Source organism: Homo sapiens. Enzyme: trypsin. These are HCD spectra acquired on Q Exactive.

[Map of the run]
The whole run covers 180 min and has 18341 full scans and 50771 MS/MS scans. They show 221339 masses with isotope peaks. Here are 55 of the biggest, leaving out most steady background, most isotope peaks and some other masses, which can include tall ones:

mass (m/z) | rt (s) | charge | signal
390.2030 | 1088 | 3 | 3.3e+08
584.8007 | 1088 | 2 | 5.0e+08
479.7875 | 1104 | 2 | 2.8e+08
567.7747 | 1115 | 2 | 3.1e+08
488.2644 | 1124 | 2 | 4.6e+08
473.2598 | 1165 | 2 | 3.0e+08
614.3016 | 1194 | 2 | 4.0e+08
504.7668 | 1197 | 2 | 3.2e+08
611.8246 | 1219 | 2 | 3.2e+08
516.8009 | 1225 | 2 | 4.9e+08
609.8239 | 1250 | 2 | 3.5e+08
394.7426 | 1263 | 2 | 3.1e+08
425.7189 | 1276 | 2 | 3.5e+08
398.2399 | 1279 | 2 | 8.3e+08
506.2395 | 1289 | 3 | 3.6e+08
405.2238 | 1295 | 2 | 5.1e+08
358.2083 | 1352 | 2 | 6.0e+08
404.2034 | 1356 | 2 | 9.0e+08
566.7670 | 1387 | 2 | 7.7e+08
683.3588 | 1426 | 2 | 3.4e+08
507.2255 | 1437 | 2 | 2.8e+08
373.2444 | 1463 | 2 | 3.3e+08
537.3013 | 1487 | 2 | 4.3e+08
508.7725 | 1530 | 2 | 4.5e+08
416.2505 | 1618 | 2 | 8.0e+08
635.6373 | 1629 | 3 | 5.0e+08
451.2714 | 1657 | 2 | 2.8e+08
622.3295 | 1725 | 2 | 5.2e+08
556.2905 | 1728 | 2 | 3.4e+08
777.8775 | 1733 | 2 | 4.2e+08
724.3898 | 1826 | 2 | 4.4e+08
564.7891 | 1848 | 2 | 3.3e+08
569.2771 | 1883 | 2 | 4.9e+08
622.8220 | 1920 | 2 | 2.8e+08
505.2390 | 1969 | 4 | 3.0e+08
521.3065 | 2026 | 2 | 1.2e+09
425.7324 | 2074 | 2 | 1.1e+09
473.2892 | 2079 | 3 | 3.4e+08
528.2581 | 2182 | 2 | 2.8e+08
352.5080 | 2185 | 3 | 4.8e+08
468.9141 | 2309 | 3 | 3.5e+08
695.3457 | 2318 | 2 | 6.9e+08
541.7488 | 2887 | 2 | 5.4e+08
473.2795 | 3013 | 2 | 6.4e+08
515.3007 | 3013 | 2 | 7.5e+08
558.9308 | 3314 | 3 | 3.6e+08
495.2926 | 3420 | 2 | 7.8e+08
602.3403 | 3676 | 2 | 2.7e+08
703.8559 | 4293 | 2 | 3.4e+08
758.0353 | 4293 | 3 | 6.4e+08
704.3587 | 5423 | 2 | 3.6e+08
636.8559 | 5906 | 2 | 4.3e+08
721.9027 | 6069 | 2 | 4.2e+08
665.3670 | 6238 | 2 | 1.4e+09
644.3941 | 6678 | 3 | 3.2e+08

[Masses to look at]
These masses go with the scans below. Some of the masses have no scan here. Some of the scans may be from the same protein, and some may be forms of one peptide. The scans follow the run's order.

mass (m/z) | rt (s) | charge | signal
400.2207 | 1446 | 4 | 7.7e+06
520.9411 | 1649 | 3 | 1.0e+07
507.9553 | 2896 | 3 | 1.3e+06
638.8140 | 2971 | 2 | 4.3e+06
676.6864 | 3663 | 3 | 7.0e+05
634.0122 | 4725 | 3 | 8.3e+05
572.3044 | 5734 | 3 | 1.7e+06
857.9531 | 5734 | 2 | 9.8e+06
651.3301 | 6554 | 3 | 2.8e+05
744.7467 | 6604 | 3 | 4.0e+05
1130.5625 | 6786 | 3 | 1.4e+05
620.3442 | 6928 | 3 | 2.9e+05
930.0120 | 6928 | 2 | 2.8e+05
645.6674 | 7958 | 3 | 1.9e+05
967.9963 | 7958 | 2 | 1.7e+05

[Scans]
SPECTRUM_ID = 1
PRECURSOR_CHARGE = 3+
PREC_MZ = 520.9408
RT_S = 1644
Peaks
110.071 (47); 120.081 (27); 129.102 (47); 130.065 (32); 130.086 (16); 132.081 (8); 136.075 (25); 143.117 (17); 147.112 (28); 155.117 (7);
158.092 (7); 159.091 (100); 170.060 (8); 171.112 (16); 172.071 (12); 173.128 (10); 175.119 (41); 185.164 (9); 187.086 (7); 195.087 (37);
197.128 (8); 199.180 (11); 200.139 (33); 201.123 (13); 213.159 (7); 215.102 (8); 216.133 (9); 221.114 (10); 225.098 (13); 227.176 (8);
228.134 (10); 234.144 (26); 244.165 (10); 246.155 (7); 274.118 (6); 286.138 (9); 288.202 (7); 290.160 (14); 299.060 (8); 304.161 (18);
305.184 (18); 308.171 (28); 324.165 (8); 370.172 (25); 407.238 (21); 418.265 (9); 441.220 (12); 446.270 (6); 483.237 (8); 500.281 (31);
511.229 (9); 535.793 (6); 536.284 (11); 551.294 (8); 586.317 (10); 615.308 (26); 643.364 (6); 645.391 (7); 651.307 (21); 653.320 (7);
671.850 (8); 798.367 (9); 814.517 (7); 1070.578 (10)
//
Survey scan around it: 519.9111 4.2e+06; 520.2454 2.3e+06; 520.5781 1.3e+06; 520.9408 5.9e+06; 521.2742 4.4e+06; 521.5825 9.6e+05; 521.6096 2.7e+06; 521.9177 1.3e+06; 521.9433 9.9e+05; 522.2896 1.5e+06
Likeliest peptide: (+57.02)-GISHVIVDEIHER
P(correct): 0.40
Close rivals: GISH(+57.02)VIVDEIHER 0.25
Localization is not certain.
Source protein: ATP-dependent RNA helicase A (DHX9, Q08211), if the peptide is right
Peak labels under the best match: 110.071 = immonium H; 158.092 = y1-NH3; 175.119 = y1; 200.139 = a2; 221.114 = y3++; 228.134 = b2; 304.161 = y2; 324.165 = int(SHV); 441.220 = y3; 551.294 = b5; 798.367 = y6

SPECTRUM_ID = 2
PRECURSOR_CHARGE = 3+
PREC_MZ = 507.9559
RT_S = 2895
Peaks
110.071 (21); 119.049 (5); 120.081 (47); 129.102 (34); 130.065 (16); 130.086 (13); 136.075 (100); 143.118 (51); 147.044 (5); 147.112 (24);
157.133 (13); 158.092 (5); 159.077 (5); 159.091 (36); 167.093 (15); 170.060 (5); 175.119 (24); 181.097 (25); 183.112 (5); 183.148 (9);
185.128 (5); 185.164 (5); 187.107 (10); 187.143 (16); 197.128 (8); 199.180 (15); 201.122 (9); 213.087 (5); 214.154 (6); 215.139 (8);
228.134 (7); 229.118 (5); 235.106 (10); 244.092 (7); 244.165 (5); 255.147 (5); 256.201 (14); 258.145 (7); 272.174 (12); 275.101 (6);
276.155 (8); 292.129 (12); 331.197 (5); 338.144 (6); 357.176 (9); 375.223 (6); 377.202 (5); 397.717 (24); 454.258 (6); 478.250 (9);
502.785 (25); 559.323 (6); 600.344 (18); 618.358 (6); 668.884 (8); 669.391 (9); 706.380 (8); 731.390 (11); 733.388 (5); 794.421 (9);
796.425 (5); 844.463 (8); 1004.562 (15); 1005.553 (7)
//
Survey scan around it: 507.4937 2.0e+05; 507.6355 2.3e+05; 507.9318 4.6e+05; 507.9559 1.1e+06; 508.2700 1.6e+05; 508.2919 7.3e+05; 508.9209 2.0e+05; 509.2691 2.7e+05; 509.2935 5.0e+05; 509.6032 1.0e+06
Likeliest peptide: YQILPLH(+57.02)SQIPR
P(correct): 0.90
Source protein: ATP-dependent RNA helicase A (DHX9, Q08211)
Peak labels: 110.071 = immonium H; 136.075 = immonium Y; 158.092 = y1-NH3; 175.119 = y1; 255.147 = y2-NH3; 272.174 = y2; 275.101 = b2-NH3; 292.129 = b2; 397.717 = y6++; 454.258 = y7++; 502.785 = y8++; 559.323 = y9++; 600.344 = y5; 794.421 = y6; 1004.562 = y8

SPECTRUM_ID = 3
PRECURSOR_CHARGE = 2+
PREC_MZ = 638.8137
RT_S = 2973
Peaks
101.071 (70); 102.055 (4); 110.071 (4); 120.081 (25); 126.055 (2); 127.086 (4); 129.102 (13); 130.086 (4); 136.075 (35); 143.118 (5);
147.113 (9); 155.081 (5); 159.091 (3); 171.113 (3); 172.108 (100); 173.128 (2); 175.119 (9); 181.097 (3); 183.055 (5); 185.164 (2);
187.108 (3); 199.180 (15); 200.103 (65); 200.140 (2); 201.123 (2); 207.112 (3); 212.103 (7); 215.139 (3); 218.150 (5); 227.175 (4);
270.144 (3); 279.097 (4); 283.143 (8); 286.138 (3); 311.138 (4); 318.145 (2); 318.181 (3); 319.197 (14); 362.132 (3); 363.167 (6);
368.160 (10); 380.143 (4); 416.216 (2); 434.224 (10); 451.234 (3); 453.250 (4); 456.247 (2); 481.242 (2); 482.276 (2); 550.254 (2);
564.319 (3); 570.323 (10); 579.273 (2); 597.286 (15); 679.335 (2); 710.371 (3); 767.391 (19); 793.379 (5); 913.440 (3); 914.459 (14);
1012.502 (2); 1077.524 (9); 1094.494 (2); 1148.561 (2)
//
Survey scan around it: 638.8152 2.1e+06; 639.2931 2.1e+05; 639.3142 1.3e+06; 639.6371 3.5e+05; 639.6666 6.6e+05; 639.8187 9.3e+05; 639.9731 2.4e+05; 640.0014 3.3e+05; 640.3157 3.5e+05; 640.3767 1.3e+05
Likeliest peptide: (+57.02)-AAYFGIYDTAK
P(correct): 0.90
Source protein: ADP/ATP translocase 2 (SLC25A5, P05141)
Peak labels: 101.071 = a1; 120.081 = immonium F; 129.102 = y1-H2O; 130.086 = y1-NH3; 136.075 = immonium Y; 143.118 = int(GI-CO); 147.113 = y1; 171.113 = int(GI); 172.108 = a2; 200.103 = b2; 200.140 = y2-H2O; 201.123 = y2-NH3; 218.150 = y2; 279.097 = int(YD); 283.143 = int(YF-CO); 311.138 = int(YF); 318.181 = int(FGI); 319.197 = y3; 362.132 = int(YDT-H2O); 363.167 = b3; 368.160 = int(YFG); 380.143 = int(YDT); 416.216 = y4-H2O; 434.224 = y4; 481.242 = int(YFGI); 579.273 = y5-H2O; 597.286 = y5; 710.371 = y6; 767.391 = y7; 914.459 = y8; 1077.524 = y9; 1148.561 = y10

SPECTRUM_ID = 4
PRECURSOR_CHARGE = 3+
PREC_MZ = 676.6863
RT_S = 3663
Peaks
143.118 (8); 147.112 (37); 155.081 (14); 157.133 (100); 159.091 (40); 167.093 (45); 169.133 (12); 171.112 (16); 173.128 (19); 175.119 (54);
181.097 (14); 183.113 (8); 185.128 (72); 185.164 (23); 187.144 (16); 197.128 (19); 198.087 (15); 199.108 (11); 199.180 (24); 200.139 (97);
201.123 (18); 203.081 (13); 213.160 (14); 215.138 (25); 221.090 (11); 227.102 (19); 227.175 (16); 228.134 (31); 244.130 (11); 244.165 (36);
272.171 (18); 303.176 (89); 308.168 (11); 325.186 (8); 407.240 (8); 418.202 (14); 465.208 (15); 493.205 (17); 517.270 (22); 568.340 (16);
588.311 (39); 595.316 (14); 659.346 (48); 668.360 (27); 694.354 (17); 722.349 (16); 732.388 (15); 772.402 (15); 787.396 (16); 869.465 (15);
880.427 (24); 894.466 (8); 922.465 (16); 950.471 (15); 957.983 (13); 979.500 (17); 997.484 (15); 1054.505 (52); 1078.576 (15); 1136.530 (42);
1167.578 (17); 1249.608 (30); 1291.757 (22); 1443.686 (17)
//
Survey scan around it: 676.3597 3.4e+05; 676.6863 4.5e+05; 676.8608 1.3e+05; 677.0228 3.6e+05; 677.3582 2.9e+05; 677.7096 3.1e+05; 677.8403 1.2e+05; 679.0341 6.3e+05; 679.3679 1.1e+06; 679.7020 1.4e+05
Likeliest peptide: LASTLVH(+57.02)LGEYQAAVDGAR
P(correct): 0.90
Source protein: Clathrin heavy chain 1 (CLTC, Q00610)
Peak labels: 143.118 = int(LG-CO); 157.133 = a2; 171.112 = int(LG); 175.119 = y1; 185.128 = b2; 185.164 = int(LV-CO); 187.144 = int(TL-CO); 197.128 = int(TL-H2O); 213.160 = int(LV); 215.138 = int(TL); 244.165 = a3; 303.176 = y3; 308.168 = int(H(+57.02)L); 407.240 = int(LVH(+57.02)); 418.202 = y4; 517.270 = y5; 588.311 = y6; 659.346 = y7; 722.349 = y13++; 787.396 = y8; 922.465 = y17++; 950.471 = y9; 957.983 = y18++; 1078.576 = b10; 1136.530 = y11; 1249.608 = y12; 1443.686 = y13

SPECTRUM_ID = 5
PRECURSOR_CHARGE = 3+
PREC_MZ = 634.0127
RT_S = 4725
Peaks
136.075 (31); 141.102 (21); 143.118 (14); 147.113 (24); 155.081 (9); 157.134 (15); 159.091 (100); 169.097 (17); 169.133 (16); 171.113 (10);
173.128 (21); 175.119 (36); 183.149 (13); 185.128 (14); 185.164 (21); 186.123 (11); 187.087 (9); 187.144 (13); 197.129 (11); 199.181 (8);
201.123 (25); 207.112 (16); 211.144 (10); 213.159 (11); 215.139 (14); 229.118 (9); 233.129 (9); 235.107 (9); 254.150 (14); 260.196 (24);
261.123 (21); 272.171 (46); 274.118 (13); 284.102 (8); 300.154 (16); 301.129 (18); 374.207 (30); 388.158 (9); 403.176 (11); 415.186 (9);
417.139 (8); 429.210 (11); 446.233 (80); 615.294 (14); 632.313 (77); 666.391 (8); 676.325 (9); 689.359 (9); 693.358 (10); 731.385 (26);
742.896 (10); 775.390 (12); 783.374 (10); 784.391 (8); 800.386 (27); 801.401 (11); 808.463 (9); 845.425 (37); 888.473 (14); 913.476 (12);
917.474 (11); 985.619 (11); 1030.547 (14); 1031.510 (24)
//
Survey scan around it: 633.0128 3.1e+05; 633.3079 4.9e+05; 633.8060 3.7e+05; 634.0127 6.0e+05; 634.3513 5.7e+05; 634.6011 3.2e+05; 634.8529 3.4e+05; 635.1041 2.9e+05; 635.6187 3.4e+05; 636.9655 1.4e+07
Likeliest peptide: (+57.02)-KVQSDGQIVLVDDWIK
P(correct): 0.60
Close rivals: K(+57.02)VQSDGQIVLVDDWIK 0.15
Localization is not certain.
Source protein: ATP-dependent RNA helicase A (DHX9, Q08211), if the peptide is right
Peak labels under the best match: 147.113 = y1; 159.091 = immonium W; 186.123 = b1; 260.196 = y2; 417.139 = int(DDW); 676.325 = y5; 775.390 = y6; 800.386 = b7; 888.473 = y7; 913.476 = b8

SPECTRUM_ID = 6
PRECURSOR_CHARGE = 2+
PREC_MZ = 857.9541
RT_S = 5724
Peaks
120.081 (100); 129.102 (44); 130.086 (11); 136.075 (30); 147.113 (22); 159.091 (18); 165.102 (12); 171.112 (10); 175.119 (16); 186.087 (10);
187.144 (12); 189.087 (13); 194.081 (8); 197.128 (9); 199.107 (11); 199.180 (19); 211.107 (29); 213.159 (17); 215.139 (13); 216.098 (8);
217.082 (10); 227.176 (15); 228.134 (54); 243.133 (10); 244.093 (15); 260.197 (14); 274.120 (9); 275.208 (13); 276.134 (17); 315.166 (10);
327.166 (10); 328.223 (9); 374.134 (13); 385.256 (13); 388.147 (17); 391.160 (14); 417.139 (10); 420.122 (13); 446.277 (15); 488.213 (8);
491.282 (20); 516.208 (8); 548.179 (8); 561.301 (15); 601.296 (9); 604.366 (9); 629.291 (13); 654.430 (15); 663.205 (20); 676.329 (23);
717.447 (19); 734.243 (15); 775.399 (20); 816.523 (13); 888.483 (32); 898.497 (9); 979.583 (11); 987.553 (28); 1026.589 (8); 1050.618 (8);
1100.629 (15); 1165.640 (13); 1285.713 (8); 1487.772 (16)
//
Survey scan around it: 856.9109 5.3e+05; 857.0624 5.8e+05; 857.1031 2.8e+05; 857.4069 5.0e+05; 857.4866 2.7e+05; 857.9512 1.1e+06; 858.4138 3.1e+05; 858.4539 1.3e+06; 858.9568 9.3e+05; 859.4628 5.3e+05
Likeliest peptide: VQSDGQIVLVDDWIK
P(correct): 0.99
Source protein: ATP-dependent RNA helicase A (DHX9, Q08211)
Peak labels: 129.102 = y1-H2O; 130.086 = y1-NH3; 147.113 = y1; 159.091 = immonium W; 211.107 = b2-NH3; 228.134 = b2; 260.197 = y2; 315.166 = b3; 388.147 = int(QSDG); 417.139 = int(DDW); 446.277 = y3; 516.208 = int(VDDW); 561.301 = y4; 676.329 = y5; 775.399 = y6; 888.483 = y7; 987.553 = y8; 1100.629 = y9; 1285.713 = y11; 1487.772 = y13

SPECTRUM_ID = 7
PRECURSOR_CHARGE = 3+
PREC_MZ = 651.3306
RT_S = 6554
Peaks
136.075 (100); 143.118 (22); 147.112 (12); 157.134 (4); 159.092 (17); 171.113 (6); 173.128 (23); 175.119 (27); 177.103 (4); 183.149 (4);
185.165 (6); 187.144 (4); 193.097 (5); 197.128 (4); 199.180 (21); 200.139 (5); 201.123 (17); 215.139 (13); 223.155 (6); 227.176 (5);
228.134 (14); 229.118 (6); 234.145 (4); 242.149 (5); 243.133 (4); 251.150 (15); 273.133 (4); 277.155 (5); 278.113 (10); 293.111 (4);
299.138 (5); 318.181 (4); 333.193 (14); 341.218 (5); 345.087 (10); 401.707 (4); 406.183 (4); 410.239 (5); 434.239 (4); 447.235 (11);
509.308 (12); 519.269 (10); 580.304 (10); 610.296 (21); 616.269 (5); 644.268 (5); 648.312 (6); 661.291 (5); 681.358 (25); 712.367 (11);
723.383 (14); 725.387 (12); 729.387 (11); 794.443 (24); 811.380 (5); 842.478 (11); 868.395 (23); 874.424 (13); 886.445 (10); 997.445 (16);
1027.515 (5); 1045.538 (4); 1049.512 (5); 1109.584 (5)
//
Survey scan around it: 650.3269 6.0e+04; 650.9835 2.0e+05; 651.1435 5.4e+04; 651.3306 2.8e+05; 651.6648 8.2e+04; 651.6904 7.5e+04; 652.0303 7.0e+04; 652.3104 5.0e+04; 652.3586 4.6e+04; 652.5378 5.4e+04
Likeliest peptide: (+57.02)-IGLSVSEVIEGYEIAC(+57.02)R
P(correct): 0.90
Source protein: T-complex protein 1 subunit theta (CCT8, P50990)
Peak labels: 136.075 = immonium Y; 143.118 = a1; 171.113 = b1; 175.119 = y1; 200.139 = a2; 228.134 = b2; 341.218 = b3; 406.183 = y3; 410.239 = b4-H2O; 509.308 = b5-H2O; 519.269 = y4; 648.312 = y5; 725.387 = b7-H2O; 811.380 = y6; 868.395 = y7; 997.445 = y8

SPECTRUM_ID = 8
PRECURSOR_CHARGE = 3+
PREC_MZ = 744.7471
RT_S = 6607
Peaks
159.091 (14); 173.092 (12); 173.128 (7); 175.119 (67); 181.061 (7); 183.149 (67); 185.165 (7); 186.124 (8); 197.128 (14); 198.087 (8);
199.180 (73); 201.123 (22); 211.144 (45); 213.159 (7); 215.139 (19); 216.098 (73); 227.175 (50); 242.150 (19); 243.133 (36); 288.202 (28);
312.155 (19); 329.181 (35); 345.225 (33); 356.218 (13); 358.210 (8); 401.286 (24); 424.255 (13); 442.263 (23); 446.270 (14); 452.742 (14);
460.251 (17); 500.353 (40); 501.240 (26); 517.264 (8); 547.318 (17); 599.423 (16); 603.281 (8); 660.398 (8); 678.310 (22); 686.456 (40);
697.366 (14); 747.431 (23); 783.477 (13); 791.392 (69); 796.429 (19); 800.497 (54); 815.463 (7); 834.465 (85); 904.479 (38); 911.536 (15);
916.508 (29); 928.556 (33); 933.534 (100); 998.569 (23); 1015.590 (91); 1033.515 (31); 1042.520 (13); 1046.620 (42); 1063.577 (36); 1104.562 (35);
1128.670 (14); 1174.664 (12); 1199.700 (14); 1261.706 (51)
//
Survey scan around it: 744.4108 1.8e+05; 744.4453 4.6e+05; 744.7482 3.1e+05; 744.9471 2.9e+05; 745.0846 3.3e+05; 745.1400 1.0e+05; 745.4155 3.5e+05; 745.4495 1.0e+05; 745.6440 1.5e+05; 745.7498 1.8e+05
Likeliest peptide: (+57.02)-KFESEILEAISQNSVVIIR
P(correct): 0.75
Close rivals: K(+57.02)FESEILEAISQNSVVIIR 0.10
Localization is not certain.
Source protein: ATP-dependent RNA helicase A (DHX9, Q08211)
Peak labels under the best match: 175.119 = y1; 186.124 = b1; 288.202 = y2; 329.181 = int(ISQ); 356.218 = int(EIL); 401.286 = y3; 452.742 = b7++; 500.353 = y4; 517.264 = b8++; 599.423 = y5; 678.310 = b5; 686.456 = y6; 783.477 = y7-NH3; 791.392 = b6; 800.497 = y7; 904.479 = b7; 911.536 = y8-NH3; 928.556 = y8; 998.569 = y9-NH3; 1015.590 = y9; 1033.515 = b8; 1104.562 = b9; 1128.670 = y10; 1199.700 = y11

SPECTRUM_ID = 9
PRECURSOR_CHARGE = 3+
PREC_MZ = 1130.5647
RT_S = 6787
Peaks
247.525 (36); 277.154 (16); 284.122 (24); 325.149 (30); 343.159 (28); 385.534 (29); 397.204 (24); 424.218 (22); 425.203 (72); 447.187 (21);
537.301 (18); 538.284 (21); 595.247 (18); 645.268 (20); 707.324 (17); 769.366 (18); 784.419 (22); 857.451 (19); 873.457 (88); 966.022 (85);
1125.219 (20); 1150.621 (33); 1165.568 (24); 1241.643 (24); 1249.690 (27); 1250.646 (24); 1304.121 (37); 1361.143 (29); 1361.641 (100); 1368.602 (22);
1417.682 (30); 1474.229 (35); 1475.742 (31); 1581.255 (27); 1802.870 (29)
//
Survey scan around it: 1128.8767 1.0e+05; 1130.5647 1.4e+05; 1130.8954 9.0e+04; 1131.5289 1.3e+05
Likeliest peptide: QVDVLIDTC(+57.02)QGDDALPNGLDVTFEVTELRR isolated at M+1
P(correct): 0.90
Source protein: Sorting and assembly machinery component 50 homolog (SAMM50, Q9Y512)
Peak labels: 325.149 = b3-H2O; 343.159 = b3; 397.204 = int(DALP); 424.218 = b4-H2O; 425.203 = b4-NH3; 537.301 = b5-H2O; 538.284 = b5-NH3; 873.457 = y15++; 1150.621 = y9; 1249.690 = y10; 1361.143 = y24++; 1361.641 = y24++ iso1; 1417.682 = y25++; 1474.229 = y26++

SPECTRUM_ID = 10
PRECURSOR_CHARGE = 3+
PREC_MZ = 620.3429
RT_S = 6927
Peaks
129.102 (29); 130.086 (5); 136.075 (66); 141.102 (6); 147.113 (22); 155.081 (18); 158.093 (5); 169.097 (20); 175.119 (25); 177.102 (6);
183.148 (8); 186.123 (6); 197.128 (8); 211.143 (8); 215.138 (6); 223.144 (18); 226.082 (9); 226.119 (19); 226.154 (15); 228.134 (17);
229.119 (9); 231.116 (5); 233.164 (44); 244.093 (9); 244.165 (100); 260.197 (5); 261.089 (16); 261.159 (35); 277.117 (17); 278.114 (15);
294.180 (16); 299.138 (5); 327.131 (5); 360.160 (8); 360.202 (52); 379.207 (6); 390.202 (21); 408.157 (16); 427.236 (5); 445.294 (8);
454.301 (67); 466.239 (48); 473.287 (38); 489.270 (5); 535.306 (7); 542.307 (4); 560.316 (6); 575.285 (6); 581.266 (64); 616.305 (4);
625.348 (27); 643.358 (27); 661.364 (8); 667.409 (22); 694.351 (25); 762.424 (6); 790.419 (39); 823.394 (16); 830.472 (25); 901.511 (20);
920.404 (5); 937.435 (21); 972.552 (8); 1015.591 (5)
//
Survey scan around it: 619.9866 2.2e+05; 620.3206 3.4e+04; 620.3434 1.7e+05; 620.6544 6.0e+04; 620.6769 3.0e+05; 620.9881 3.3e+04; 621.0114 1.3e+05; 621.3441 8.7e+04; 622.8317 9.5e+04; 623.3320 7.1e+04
Likeliest peptide: LFEMVLGPAAYNVPLPK
P(correct): 0.99
Source protein: MICOS complex subunit MIC60 (IMMT, Q16891)
Peak labels: 129.102 = y1-H2O; 130.086 = y1-NH3; 136.075 = immonium Y; 147.113 = y1; 226.119 = int(GPA); 226.154 = y2-H2O; 233.164 = a2; 244.165 = y2; 261.159 = b2; 360.160 = int(EMV); 390.202 = b3; 408.157 = int(FEM); 454.301 = y4; 535.306 = y10++; 616.305 = int(PAAYNV); 667.409 = y6; 762.424 = a7; 790.419 = b7; 830.472 = y7; 901.511 = y8; 972.552 = y9

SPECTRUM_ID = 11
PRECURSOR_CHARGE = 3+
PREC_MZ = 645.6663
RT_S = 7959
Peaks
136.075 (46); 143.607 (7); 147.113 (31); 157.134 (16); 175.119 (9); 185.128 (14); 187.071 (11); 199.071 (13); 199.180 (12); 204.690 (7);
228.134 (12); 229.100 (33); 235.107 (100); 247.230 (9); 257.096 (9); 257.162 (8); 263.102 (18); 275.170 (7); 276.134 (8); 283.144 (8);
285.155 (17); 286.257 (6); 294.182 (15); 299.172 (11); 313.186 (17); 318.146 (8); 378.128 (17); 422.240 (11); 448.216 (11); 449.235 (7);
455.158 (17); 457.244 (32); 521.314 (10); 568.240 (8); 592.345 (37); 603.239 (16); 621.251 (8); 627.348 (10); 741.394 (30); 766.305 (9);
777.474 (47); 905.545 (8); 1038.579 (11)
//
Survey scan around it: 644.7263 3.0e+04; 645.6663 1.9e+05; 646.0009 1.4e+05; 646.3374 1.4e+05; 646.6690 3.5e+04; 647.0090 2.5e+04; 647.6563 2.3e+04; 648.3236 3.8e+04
Likeliest peptide: DFDAATYLALINAVYFK
P(correct): 0.99
Source protein: Neuroserpin (SERPINI1, Q99574)
Peak labels: 136.075 = immonium Y; 147.113 = y1; 157.134 = int(LA-CO); 185.128 = int(LA); 187.071 = int(DA); 228.134 = int(IN); 235.107 = a2; 263.102 = b2; 285.155 = int(NAV); 294.182 = y2; 299.172 = int(INA); 378.128 = b3; 448.216 = int(NAVY); 457.244 = y3; 603.239 = b6-H2O; 621.251 = b6; 627.348 = y5; 741.394 = y6; 766.305 = b7-H2O

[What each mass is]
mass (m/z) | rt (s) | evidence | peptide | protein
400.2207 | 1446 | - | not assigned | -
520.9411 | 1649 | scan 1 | (+57.02)-GISHVIVDEIHER (only a guess) | DHX9, if the peptide is right
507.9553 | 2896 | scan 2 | YQILPLH(+57.02)SQIPR | DHX9
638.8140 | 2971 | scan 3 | (+57.02)-AAYFGIYDTAK | SLC25A5
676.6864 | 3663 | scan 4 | LASTLVH(+57.02)LGEYQAAVDGAR | CLTC
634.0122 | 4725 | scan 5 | (+57.02)-KVQSDGQIVLVDDWIK (uncertain) | DHX9, if the peptide is right
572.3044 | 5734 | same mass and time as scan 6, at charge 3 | VQSDGQIVLVDDWIK | DHX9
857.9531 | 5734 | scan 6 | VQSDGQIVLVDDWIK | DHX9
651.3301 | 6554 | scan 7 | (+57.02)-IGLSVSEVIEGYEIAC(+57.02)R | CCT8
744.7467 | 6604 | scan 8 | (+57.02)-KFESEILEAISQNSVVIIR (site uncertain) | DHX9
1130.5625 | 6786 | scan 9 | QVDVLIDTC(+57.02)QGDDALPNGLDVTFEVTELRR isolated at M+1 | SAMM50
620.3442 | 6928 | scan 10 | LFEMVLGPAAYNVPLPK | IMMT
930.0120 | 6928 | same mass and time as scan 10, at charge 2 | LFEMVLGPAAYNVPLPK | IMMT
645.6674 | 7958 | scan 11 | DFDAATYLALINAVYFK | SERPINI1
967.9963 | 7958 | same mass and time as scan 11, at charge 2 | DFDAATYLALINAVYFK | SERPINI1

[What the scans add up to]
- Scans 2, 6 and 8: 3 peptides of ATP-dependent RNA helicase A (DHX9, Q08211). These scans cover residues 392-410, 681-692 and 1075-1089 of its 1270 residues. Scans 1 and 5 may belong here too.